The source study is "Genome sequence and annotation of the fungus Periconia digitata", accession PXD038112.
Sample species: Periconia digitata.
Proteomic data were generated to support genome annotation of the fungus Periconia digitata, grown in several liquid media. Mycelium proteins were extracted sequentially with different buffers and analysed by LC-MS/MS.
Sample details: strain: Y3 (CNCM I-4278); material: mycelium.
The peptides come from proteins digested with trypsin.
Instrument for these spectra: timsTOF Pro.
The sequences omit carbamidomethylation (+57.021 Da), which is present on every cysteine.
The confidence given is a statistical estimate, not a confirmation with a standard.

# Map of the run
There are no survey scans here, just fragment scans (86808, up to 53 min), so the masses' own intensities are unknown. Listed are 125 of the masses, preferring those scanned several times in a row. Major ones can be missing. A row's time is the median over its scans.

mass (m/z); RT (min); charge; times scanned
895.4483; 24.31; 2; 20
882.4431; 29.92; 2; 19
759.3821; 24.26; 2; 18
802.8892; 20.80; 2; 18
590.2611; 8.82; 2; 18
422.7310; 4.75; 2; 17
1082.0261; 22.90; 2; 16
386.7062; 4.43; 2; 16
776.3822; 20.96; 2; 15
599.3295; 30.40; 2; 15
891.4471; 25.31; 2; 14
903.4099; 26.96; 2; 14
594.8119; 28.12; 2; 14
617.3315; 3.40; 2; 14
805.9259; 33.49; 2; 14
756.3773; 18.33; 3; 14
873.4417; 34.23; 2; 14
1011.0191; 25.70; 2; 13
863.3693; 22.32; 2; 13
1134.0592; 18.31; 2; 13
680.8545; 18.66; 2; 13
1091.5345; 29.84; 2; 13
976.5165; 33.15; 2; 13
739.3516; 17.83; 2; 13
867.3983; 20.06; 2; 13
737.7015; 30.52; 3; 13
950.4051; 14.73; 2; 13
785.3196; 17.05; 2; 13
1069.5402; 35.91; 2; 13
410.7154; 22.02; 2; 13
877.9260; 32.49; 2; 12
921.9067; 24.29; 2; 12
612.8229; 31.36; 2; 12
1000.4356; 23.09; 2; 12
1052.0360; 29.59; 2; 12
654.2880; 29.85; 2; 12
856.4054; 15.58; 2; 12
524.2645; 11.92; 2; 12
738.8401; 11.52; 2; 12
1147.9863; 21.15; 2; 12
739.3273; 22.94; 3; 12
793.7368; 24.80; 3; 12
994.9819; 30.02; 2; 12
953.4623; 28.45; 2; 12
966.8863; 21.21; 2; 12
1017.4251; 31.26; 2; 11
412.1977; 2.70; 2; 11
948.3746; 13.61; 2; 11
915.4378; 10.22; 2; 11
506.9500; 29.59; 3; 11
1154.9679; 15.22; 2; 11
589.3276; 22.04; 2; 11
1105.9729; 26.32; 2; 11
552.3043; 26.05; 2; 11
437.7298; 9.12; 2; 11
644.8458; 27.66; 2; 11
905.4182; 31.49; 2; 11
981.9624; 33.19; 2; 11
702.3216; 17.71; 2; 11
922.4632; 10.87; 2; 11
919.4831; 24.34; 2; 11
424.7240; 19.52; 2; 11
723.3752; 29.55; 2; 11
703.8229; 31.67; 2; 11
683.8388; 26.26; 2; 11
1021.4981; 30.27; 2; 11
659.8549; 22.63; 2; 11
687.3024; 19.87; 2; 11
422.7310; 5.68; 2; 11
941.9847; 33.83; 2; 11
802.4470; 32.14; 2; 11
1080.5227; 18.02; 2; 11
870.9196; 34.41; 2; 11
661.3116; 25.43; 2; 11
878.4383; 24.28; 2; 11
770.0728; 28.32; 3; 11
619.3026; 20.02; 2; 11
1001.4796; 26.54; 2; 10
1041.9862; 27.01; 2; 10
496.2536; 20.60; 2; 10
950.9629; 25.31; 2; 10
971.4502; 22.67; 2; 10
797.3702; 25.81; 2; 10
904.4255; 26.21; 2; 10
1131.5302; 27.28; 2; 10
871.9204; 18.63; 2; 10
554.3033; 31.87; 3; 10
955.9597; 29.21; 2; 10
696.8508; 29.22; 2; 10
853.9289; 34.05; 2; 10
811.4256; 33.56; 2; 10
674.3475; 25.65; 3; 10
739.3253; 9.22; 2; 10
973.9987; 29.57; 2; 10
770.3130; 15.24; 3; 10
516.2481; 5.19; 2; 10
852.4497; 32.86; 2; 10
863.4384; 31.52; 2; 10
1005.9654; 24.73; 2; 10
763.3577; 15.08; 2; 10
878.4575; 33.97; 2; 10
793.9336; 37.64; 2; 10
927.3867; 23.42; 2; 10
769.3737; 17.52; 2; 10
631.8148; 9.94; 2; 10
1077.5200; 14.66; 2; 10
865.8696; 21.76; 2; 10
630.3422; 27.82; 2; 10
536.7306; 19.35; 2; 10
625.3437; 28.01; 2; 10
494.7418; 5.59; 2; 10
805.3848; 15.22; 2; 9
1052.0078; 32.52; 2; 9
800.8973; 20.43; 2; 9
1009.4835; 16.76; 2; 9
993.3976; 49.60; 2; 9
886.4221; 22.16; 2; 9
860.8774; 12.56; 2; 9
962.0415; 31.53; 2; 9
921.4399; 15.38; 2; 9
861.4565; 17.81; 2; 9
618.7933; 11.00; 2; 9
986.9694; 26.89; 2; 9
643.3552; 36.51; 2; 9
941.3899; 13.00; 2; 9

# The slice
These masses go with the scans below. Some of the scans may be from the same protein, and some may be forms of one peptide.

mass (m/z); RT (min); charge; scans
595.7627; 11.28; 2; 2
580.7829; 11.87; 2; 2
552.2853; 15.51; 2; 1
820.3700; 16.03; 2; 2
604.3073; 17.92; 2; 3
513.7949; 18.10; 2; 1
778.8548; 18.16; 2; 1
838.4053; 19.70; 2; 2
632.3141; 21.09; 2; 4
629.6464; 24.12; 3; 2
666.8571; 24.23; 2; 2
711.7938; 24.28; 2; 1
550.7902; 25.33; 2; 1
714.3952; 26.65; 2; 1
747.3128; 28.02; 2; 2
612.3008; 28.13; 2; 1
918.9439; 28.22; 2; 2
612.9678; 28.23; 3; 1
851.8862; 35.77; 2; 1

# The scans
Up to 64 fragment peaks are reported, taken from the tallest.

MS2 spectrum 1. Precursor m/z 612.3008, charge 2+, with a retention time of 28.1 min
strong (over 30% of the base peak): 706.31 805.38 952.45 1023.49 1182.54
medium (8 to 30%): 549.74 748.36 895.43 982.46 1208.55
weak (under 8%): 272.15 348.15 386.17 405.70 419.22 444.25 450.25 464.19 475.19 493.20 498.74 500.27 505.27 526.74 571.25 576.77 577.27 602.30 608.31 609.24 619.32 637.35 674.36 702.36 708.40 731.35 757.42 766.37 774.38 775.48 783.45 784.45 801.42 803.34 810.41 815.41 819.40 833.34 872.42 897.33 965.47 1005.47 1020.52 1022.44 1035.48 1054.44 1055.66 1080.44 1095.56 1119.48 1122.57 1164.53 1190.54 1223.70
Interpreted peaks:
464.19	y3 +CER
577.27	y4 +L
706.31	y5 +E
805.38	y6 +V
952.45	y7 +F
1023.49	y8 +A
1122.57	y9 +V
419.22	b4
1005.47	y8-H2O
500.27	b5-H2O
What it could be:
#1 TVAFVELCER 99%

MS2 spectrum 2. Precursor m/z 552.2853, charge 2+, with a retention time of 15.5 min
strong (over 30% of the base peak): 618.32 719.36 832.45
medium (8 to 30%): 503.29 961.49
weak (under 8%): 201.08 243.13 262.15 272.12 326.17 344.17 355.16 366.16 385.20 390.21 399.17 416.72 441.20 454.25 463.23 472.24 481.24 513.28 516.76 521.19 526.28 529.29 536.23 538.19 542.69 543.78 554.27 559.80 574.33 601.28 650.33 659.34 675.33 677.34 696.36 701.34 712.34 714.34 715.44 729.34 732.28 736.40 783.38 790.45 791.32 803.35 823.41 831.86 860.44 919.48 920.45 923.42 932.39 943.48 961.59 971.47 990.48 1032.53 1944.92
Interpreted peaks:
262.15	y2 +SR
390.21	y3 +Q
503.29	y4 +L
618.32	y5 +D
719.36	y6 +T
832.45	y7 +I
416.72	y7^2+
961.49	y8 +E
481.24	y8^2+
1032.53	y9 +A
516.76	y9^2+
272.12	b3 +AAE
385.20	b4 +I
601.28	b6 +TD
943.48	y8-H2O
472.24	y8-H2O^2+
696.36	b7-H2O
543.78	parent-NH3^2+
What it could be:
#1 AAEITDLQSR 99%

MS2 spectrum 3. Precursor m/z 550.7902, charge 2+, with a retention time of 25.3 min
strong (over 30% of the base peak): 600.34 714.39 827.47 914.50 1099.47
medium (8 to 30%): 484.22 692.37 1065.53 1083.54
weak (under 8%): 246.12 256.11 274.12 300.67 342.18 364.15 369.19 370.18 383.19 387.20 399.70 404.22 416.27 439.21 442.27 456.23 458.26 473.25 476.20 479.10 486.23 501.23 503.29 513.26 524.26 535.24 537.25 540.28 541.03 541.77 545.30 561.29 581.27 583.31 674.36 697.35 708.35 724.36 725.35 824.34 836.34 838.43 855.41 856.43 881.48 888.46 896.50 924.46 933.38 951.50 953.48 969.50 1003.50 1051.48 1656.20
Interpreted peaks:
404.22	y3 +QTR
503.29	y4 +V
600.34	y5 +P
300.67	y5^2+
714.39	y6 +N
827.47	y7 +L
914.50	y8 +S
274.12	b2 +WS
387.20	b3 +L
501.23	b4 +N
697.35	b6 +PV
583.31	y5-NH3
896.50	y8-H2O
256.11	b2-H2O
369.19	b3-H2O
484.22	b4-NH3
581.27	b5-NH3
246.12	a2
473.25	a4
What it could be:
#1 WSLNPVQTR 99%

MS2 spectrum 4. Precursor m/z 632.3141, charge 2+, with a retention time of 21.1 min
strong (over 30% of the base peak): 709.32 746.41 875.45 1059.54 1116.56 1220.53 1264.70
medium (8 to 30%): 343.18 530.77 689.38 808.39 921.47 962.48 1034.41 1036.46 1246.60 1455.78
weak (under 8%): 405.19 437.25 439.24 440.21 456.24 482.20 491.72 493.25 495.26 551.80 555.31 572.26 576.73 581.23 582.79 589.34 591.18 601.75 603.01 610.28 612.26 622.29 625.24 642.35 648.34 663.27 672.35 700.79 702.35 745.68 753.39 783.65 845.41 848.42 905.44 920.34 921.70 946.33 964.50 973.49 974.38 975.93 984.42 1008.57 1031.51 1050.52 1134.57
Interpreted peaks:
493.25	y4
622.29	y5 +E
709.32	y6 +S
808.39	y7 +V
921.47	y8 +L
1050.52	y9 +E
582.79	y10^2+ +N
456.24	b4
555.31	b5 +V
642.35	b6 +S
753.39	b7-H2O
What it could be:
#1 VNELVSEGNFR 99%

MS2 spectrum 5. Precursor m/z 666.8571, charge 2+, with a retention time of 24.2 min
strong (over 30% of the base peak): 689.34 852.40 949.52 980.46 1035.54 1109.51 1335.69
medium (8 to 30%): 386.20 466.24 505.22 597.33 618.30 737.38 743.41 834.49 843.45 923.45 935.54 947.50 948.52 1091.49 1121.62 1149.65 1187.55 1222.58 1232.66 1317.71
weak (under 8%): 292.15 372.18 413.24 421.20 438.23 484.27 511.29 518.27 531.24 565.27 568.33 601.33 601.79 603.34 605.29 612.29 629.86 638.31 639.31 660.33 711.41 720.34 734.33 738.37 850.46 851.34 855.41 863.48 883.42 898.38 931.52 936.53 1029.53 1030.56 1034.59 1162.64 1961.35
Interpreted peaks:
438.23	y3 +QYK
638.31	y5 +AE
737.38	y6 +V
850.46	y7 +L
947.50	y8 +P
386.20	b4
421.20	y3-NH3
720.34	y6-NH3
What it could be:
#1 ANISPLVAEQYK 90%

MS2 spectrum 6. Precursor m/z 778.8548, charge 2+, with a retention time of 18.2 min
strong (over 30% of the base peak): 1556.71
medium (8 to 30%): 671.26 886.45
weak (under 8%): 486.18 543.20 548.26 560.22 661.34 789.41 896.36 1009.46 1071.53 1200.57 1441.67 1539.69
Interpreted peaks:
548.26	y5
661.34	y6 +L
789.41	y8 +GA
886.45	y9 +P
1071.53	y11 +GQ
1200.57	y12 +E
1441.67	y15 +PGS
486.18	b5
543.20	b6 +G
671.26	b7 +Q
896.36	b10 +PGA
1009.46	b11 +L
1556.71	parent
What it could be:
#1 DPGSEGQPGALGMGQR 99%

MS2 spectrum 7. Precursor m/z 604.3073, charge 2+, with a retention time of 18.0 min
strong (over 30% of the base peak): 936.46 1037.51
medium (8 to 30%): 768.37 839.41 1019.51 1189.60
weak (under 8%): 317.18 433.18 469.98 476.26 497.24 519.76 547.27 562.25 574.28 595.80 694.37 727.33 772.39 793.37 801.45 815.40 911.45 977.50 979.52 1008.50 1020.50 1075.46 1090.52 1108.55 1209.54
Interpreted peaks:
476.26	y4
768.37	y6 +YE
839.41	y7 +A
936.46	y8 +P
1037.51	y9 +T
1108.55	y10 +A
1019.51	y9-H2O
1020.50	y9-NH3
1090.52	y10-H2O
595.80	parent-NH3^2+
574.28	internal PAYEL
What it could be:
#1 VATPAYELSEK 99%

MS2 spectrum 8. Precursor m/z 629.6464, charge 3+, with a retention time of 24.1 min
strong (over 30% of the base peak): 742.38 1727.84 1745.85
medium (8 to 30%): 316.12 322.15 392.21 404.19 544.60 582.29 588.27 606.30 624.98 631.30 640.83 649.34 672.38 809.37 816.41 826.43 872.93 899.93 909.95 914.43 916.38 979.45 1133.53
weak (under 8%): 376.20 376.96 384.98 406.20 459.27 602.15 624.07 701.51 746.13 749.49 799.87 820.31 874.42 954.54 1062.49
Interpreted peaks:
392.21	y4
826.43	y8
954.54	y9 +K
649.34	y12^2+ +EDV
742.38	y13^2+ +W
872.93	y15^2+ +NF
404.19	b4
640.83	y12-NH3^2+
1727.84	y15-NH3
899.93	y16-NH3^2+
916.38	b8-NH3
322.15	internal PSH
What it could be:
#1 AANFWEDVKPSHLGTSK 90%

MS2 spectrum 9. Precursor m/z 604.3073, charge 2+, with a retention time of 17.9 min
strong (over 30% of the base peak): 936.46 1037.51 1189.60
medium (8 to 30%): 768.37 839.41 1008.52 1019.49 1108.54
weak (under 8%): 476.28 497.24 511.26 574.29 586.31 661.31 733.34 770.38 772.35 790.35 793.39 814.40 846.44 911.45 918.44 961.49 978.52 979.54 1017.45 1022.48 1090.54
Same precursor as scan 7 and at about the same time. Shared peaks include scan 7's y6, y7, y8, y9 and y10.
Interpreted peaks:
768.37	y6
839.41	y7 +A
936.46	y8 +P
1037.51	y9 +T
1108.54	y10 +A
918.44	y8-H2O
1019.49	y9-H2O
1090.54	y10-H2O
What it could be:
#1 VATPAYELSEK 99%

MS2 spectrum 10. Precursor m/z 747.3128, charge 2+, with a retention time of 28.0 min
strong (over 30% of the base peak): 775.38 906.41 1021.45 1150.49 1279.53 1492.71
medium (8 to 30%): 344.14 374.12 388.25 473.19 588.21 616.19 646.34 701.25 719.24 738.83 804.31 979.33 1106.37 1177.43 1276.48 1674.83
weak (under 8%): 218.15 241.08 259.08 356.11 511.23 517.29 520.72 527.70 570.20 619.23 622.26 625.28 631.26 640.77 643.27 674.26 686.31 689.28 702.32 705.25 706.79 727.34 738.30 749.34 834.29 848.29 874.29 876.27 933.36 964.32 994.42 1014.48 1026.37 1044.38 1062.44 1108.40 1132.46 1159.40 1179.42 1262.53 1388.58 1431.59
Interpreted peaks:
218.15	y2 +KA
388.25	y4 +AV
517.29	y5 +E
646.34	y6 +E
775.38	y7 +E
906.41	y8 +M
1021.45	y9 +D
511.23	y9^2+
1150.49	y10 +E
1279.53	y11 +E
344.14	b3 +DVE
473.19	b4 +E
588.21	b5 +D
719.24	b6 +M
848.29	b7 +E
1106.37	b9 +EE
1177.43	b10 +A
1276.48	b11 +V
1132.46	y10-H2O
631.26	y11-H2O^2+
570.20	b5-H2O
701.25	b6-H2O
1159.40	b10-H2O
738.30	parent-H2O^2+
356.11	internal EED-H2O
374.12	internal EED
What it could be:
#1 DVEEDMEEEAVKA 99%

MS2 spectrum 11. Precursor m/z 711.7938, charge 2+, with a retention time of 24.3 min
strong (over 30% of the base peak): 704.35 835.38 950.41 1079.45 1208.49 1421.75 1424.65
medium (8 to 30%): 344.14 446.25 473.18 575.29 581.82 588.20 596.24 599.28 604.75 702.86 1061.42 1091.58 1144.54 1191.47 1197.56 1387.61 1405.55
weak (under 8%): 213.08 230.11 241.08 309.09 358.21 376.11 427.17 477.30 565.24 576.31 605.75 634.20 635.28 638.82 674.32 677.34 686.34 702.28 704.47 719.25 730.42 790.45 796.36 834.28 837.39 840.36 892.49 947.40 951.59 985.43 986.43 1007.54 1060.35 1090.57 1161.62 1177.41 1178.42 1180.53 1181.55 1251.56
Against scan 10, the neutral mass is about 71.04 Da lighter. Recurring here: scan 10's b3, b5, b6 and b10. Shifted by that mass: that scan's y5 to 446.25 (y4 here), y6 to 575.29 (y5 here), y7 to 704.35 (y6 here), y8 to 835.38 (y7 here), y9 to 950.41 (y8 here).
Interpreted peaks:
446.25	y4
575.29	y5 +E
704.35	y6 +E
835.38	y7 +M
950.41	y8 +D
1079.45	y9 +E
1208.49	y10 +E
604.75	y10^2+
344.14	b3 +DVE
588.20	b5 +ED
719.25	b6 +M
1177.41	b10
686.34	y6-H2O
1191.47	y10-NH3
596.24	y10-NH3^2+
376.11	internal EDM
1178.42	b10 iso1
What it could be:
#1 DVEEDMEEEAVK 99%

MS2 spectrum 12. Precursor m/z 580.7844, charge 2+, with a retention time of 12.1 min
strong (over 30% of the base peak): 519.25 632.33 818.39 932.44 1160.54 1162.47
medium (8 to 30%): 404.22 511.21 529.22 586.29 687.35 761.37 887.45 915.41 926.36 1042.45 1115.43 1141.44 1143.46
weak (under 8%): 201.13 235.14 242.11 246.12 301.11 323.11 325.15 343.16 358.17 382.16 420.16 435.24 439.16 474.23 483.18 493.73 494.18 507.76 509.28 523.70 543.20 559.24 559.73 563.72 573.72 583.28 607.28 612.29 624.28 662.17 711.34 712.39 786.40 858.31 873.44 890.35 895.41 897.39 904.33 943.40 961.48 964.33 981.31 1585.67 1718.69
Interpreted peaks:
404.22	y4
519.25	y5 +D
632.33	y6 +L
761.37	y7 +E
818.39	y8 +G
932.44	y9 +N
343.16	b3 +EVN
529.22	b5 +GE
915.41	y9-NH3
325.15	b3-H2O
511.21	b5-H2O
1160.54	parent
What it could be:
#1 EVNGELDAASR 90%

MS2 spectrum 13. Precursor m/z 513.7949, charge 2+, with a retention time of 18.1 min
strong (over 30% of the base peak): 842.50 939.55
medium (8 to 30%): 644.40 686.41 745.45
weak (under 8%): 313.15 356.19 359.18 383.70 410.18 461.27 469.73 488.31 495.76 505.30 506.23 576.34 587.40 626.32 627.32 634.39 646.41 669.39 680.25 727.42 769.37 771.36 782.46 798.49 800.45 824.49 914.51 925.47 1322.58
Interpreted peaks:
644.40	y6
745.45	y7 +T
842.50	y8 +P
939.55	y9 +P
824.49	y8-H2O
461.27	y9-H2O^2+
What it could be:
#1 SPPTGSVLIR 99%

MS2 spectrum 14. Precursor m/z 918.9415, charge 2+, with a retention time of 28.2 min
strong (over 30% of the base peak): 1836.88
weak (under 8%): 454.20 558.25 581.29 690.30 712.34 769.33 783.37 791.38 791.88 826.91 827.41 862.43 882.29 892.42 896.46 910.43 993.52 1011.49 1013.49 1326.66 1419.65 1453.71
Interpreted peaks:
581.29	y5
712.34	y6 +M
783.37	y7 +A
896.46	y8 +I
1011.49	y9 +D
1453.71	y13
791.38	y15^2+ +GA
826.91	y16^2+ +A
862.43	y17^2+ +A
910.43	parent-NH3^2+
1836.88	parent
What it could be:
#1 (ac)-AAAGAQNTVDIAMAHEPK 99%

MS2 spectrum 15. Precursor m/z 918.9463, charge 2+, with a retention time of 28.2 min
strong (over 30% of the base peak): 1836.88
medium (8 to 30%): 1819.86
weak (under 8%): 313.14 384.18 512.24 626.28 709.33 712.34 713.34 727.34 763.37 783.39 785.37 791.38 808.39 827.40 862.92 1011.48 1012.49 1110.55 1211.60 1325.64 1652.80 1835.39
Same precursor as scan 14 and at about the same time. Shared peaks include scan 14's y6, y7, y9 and y15^2+.
Interpreted peaks:
712.34	y6
783.39	y7 +A
1011.48	y9 +DI
1110.55	y10 +V
1211.60	y11 +T
1325.64	y12 +N
791.38	y15^2+ +GAQ
1652.80	y16 +A
313.14	b4
384.18	b5 +A
512.24	b6 +Q
626.28	b7 +N
709.33	b8-H2O
808.39	b9-H2O
1836.88	parent
What it could be:
#1 (ac)-AAAGAQNTVDIAMAHEPK 90%

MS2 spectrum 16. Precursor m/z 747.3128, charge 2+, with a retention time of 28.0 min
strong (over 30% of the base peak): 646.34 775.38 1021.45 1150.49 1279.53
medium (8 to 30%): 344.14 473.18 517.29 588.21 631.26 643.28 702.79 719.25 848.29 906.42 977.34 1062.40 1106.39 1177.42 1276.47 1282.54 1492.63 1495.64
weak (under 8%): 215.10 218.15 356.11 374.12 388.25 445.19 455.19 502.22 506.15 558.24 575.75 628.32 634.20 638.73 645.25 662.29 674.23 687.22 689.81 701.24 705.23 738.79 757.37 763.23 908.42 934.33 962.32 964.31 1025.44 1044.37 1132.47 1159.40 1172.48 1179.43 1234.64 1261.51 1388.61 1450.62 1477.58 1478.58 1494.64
Same precursor as scan 10 and at about the same time. Recurring here: scan 10's y4, y5, y6, y7, y8, y9, y10 and y11.
Interpreted peaks:
218.15	y2 +KA
388.25	y4 +AV
517.29	y5 +E
646.34	y6 +E
775.38	y7 +E
906.42	y8 +M
1021.45	y9 +D
1150.49	y10 +E
575.75	y10^2+
1279.53	y11 +E
689.81	y12^2+ +V
215.10	b2 +DV
344.14	b3 +E
473.18	b4 +E
588.21	b5 +D
719.25	b6 +M
848.29	b7 +E
977.34	b8 +E
1106.39	b9 +E
1177.42	b10 +A
1276.47	b11 +V
702.79	b12^2+ +K
628.32	y6-H2O
757.37	y7-H2O
502.22	y9-H2O^2+
1132.47	y10-H2O
1261.51	y11-H2O
631.26	y11-H2O^2+
701.24	b6-H2O
1159.40	b10-H2O
445.19	a4
738.79	parent-NH3^2+
356.11	internal EED-H2O
374.12	internal EED
What it could be:
#1 DVEEDMEEEAVKA 99%

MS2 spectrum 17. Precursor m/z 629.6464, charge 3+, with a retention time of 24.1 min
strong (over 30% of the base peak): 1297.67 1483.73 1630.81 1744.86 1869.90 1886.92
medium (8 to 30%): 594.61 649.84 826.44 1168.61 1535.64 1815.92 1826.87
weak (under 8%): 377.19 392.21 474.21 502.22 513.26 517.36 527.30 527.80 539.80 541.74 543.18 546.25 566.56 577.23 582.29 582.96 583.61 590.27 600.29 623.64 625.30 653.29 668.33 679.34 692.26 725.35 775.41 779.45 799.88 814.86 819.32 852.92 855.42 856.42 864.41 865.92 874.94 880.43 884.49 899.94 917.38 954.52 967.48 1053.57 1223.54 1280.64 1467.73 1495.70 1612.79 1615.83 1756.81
The same precursor as scan 8 and at about the same time. Shared peaks include scan 8's y4, y8 and y9.
Interpreted peaks:
392.21	y4
826.44	y8
954.52	y9 +K
527.30	y10^2+ +V
1168.61	y11 +D
1297.67	y12 +E
1483.73	y13 +W
1630.81	y14 +F
1744.86	y15 +N
582.29	y15^3+
1815.92	y16 +A
590.27	b5
1495.70	b13
1280.64	y12-NH3
1612.79	y14-H2O
864.41	y15-NH3^2+
899.94	y16-NH3^2+
1467.73	a13
623.64	parent-H2O^3+
1886.92	parent
577.23	internal NFWE
What it could be:
#1 AANFWEDVKPSHLGTSK 99%

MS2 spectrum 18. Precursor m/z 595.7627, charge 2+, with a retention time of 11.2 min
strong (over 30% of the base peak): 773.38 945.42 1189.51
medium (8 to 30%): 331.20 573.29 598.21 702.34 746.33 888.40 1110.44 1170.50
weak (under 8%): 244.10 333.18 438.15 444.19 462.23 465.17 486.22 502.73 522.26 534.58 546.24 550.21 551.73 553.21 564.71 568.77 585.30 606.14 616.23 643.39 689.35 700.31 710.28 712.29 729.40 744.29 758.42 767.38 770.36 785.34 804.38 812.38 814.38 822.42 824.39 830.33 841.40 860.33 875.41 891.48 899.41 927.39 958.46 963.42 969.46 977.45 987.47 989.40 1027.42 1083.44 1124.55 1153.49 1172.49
Interpreted peaks:
333.18	y3 +SAR
462.23	y4 +E
689.35	y6 +NL
804.38	y7 +D
875.41	y8 +A
502.73	y9^2+ +E
616.23	b6
598.21	b6-H2O
712.29	b7-NH3
What it could be:
#1 EGEADNLESAR 90%

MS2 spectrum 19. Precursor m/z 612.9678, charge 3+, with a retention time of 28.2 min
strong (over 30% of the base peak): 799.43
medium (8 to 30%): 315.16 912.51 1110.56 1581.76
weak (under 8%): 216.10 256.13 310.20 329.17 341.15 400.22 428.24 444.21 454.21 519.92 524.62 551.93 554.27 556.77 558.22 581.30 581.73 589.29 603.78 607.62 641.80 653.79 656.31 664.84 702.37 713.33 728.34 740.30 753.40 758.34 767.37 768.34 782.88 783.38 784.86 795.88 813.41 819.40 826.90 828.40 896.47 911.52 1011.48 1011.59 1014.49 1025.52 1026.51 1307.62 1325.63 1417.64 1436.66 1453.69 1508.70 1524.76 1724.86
The same neutral mass as scan 15, at another charge and at about the same time. Shared peaks include scan 15's y7, y9, y10 and y12.
Interpreted peaks:
581.30	y5
783.38	y7 +AM
896.47	y8 +I
1011.48	y9 +D
1110.56	y10 +V
1325.63	y12 +NT
1453.69	y13 +Q
1581.76	y15 +GA
826.90	y16^2+ +A
256.13	b3 +(ac)-AAA
1307.62	y12-H2O
1436.66	y13-NH3
782.88	y15-NH3^2+
What it could be:
#1 (ac)-AAAGAQNTVDIAMAHEPK 99%
Probable second peptide in the scan: TNVIPIVEDAR [z=2] - b2 216.10, b3 315.16, y5 589.29, y6 702.37, y7 799.43, y8 912.51

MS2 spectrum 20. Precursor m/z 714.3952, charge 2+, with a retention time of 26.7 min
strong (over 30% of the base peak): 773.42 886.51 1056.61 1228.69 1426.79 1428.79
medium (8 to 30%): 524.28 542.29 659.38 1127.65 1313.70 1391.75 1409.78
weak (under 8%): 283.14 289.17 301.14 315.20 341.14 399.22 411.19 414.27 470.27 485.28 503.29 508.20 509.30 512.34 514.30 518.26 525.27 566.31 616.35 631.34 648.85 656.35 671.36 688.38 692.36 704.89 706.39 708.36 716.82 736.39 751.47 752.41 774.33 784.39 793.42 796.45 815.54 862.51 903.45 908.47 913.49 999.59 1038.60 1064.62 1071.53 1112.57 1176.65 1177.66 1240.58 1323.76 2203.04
Interpreted peaks:
503.29	y4
659.38	y6 +GV
773.42	y7 +N
886.51	y8 +I
999.59	y9 +I
1056.61	y10 +G
1127.65	y11 +A
1228.69	y12 +T
542.29	b6
485.28	y4-H2O
1038.60	y10-H2O
283.14	b3-H2O
411.19	b5-H2O
524.28	b6-H2O
525.27	b6-NH3
908.47	b10-NH3
What it could be:
#1 AQTAGIINGVQSLR 99%

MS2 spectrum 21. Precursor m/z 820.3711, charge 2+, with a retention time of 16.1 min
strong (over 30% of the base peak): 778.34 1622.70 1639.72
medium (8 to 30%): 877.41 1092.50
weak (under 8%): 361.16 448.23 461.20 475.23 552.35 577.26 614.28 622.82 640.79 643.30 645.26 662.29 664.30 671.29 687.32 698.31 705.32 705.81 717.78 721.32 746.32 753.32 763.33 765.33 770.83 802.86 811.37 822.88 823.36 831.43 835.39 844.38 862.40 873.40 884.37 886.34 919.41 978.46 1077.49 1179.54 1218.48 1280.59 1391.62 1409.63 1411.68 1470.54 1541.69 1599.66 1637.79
Interpreted peaks: -
What it could be: none found

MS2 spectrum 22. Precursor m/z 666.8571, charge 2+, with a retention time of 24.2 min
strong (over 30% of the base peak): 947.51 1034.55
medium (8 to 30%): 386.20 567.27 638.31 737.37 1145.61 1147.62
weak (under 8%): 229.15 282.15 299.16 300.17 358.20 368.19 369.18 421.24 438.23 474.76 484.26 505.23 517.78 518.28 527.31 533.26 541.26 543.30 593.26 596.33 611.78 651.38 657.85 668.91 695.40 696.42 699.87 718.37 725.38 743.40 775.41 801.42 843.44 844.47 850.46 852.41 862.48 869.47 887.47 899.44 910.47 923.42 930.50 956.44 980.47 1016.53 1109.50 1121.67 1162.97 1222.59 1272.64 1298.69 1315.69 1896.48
The same precursor as scan 5 and at about the same time. Shared peaks include that scan's b4, y3, y5, y6, y7 and y8.
Interpreted peaks:
438.23	y3 +QYK
567.27	y4 +E
638.31	y5 +A
737.37	y6 +V
850.46	y7 +L
947.51	y8 +P
1034.55	y9 +S
517.78	y9^2+
1147.62	y10 +I
299.16	b3 +ANI
386.20	b4 +S
596.33	b6 +PL
695.40	b7 +V
930.50	y8-NH3
1016.53	y9-H2O
282.15	b3-NH3
368.19	b4-H2O
369.18	b4-NH3
358.20	a4
657.85	parent-H2O^2+
What it could be:
#1 ANISPLVAEQYK 99%

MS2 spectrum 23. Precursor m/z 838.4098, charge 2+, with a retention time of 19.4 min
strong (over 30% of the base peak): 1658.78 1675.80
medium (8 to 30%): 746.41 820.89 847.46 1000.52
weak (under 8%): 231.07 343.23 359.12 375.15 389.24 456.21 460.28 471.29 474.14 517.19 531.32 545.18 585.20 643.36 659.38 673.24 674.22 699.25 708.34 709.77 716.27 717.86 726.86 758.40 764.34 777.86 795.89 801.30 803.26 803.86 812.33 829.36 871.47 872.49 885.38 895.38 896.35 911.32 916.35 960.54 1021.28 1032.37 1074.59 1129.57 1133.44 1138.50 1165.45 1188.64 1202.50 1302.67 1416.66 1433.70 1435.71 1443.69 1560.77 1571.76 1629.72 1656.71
Interpreted peaks:
389.24	y3 +TLR
460.28	y4 +A
531.32	y5 +A
659.38	y6 +Q
746.41	y7 +S
847.46	y8 +T
960.54	y9 +L
1074.59	y10 +N
1188.64	y11 +N
1302.67	y12 +N
1433.70	y13 +M
716.27	b6
829.36	b7 +L
708.34	y13-H2O^2+
585.20	b5-NH3
699.25	b6-NH3
812.33	b7-NH3
1675.80	parent
What it could be:
#1 NQMNNNLTSQAATLR 99%

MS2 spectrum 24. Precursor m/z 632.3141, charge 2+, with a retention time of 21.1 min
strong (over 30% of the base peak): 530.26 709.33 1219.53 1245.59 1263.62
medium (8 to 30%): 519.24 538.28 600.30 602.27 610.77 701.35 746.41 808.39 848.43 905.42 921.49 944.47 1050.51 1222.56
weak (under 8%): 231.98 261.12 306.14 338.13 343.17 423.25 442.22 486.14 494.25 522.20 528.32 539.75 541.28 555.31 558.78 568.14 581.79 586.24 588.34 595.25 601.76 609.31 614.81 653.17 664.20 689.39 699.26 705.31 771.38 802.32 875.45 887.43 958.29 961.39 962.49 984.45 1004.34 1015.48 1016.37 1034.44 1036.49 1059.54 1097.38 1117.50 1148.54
The same precursor as scan 4 and at about the same time. Shared peaks include that scan's b5, y6, y7, y8 and y9.
Interpreted peaks:
709.33	y6
808.39	y7 +V
921.49	y8 +L
1050.51	y9 +E
343.17	b3 +VNE
555.31	b5 +LV
771.38	b7 +SE
538.28	b5-NH3
What it could be:
#1 VNELVSEGNFR 99%

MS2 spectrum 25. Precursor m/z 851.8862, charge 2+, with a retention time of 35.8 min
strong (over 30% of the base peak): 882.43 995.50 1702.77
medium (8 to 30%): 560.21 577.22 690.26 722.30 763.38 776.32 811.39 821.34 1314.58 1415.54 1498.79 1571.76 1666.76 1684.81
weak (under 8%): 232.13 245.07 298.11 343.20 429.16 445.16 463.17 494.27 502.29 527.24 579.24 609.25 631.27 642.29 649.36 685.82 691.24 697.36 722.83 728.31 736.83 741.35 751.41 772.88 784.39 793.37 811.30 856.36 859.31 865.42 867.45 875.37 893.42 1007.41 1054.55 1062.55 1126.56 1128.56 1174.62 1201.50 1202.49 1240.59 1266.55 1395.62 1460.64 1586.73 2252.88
Interpreted peaks:
494.27	y4
811.39	y7 +DTT
882.43	y8 +A
995.50	y9 +L
1126.56	y10 +M
1240.59	y11 +N
245.07	b2 +ED
463.17	b4 +AF
577.22	b5 +N
821.34	b7 +ML
1007.41	b9 +AD
793.37	y7-H2O
865.42	y8-NH3
685.82	y12-NH3^2+
445.16	b4-H2O
690.26	b6-H2O
691.24	b6-NH3
875.37	b8-NH3
1702.77	parent
What it could be:
#1 EDAFNMLADTTYVGR 99%
Probable second peptide in the scan: DSPAGVLNLADATELSK [z=2] - b6 527.24, y7 763.38, b9 867.45, y11 1174.62, y15 1498.79

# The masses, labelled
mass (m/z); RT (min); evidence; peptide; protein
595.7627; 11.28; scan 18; EGEADNLESAR; Flavin reductase like domain-containing protein (A0A9W4XRZ3)
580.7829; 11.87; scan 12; EVNGELDAASR; Uncharacterized protein (A0A9W4UC80)
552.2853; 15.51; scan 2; AAEITDLQSR; Uncharacterized protein (A0A9W4UC80)
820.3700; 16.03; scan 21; unknown; -
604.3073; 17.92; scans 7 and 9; VATPAYELSEK; Uncharacterized protein (A0A9W4U3Y3)
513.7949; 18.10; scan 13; SPPTGSVLIR; Uncharacterized protein (A0A9W4U3Y3)
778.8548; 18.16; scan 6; DPGSEGQPGALGMGQR; Uncharacterized protein (A0A9W4U3Y3)
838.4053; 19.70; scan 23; NQMNNNLTSQAATLR; Uncharacterized protein (A0A9W4U3Y3)
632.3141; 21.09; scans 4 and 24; VNELVSEGNFR; Flavin reductase like domain-containing protein (A0A9W4XRZ3)
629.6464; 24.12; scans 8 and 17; AANFWEDVKPSHLGTSK; Uncharacterized protein (A0A9W4U3Y3)
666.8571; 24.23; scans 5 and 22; ANISPLVAEQYK; Uncharacterized protein (A0A9W4U3Y3)
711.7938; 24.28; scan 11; DVEEDMEEEAVK; Uncharacterized protein (A0A9W4U3Y3)
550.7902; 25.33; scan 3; WSLNPVQTR; Uncharacterized protein (A0A9W4U3Y3)
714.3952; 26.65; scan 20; AQTAGIINGVQSLR; Uncharacterized protein (A0A9W4UC80)
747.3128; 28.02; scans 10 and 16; DVEEDMEEEAVKA; Uncharacterized protein (A0A9W4U3Y3)
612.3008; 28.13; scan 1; TVAFVELCER; Uncharacterized protein (A0A9W4U3Y3)
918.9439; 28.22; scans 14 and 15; (ac)-AAAGAQNTVDIAMAHEPK; Uncharacterized protein (A0A9W4U3Y3)
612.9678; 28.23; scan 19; (ac)-AAAGAQNTVDIAMAHEPK; Uncharacterized protein (A0A9W4U3Y3)
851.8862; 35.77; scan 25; EDAFNMLADTTYVGR; Uncharacterized protein (A0A9W4U3Y3)

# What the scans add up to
- Scans 1, 3, 5, 6, 7, 8, 9, 10, 11, 13, 14, 15, 16, 17, 19, 22, 23 and 25: 12 peptides of Uncharacterized protein (PDIGIT_LOCUS1838, A0A9W4U3Y3). These scans cover residues 2-30, 80-89, 116-131, 213-224, 307-316, 329-337, 342-358, 393-407, 587-601 and 605-617 of its 617 residues.
- Scans 2, 12 and 20: 3 peptides of Uncharacterized protein (PDIGIT_LOCUS5714, A0A9W4UC80). These scans cover residues 91-104 and 121-141 of its 276 residues.
- Scans 4, 18 and 24: 2 peptides of Flavin reductase like domain-containing protein (PDIGIT_LOCUS11593, A0A9W4XRZ3). These scans cover residues 80-90 and 283-293 of its 818 residues.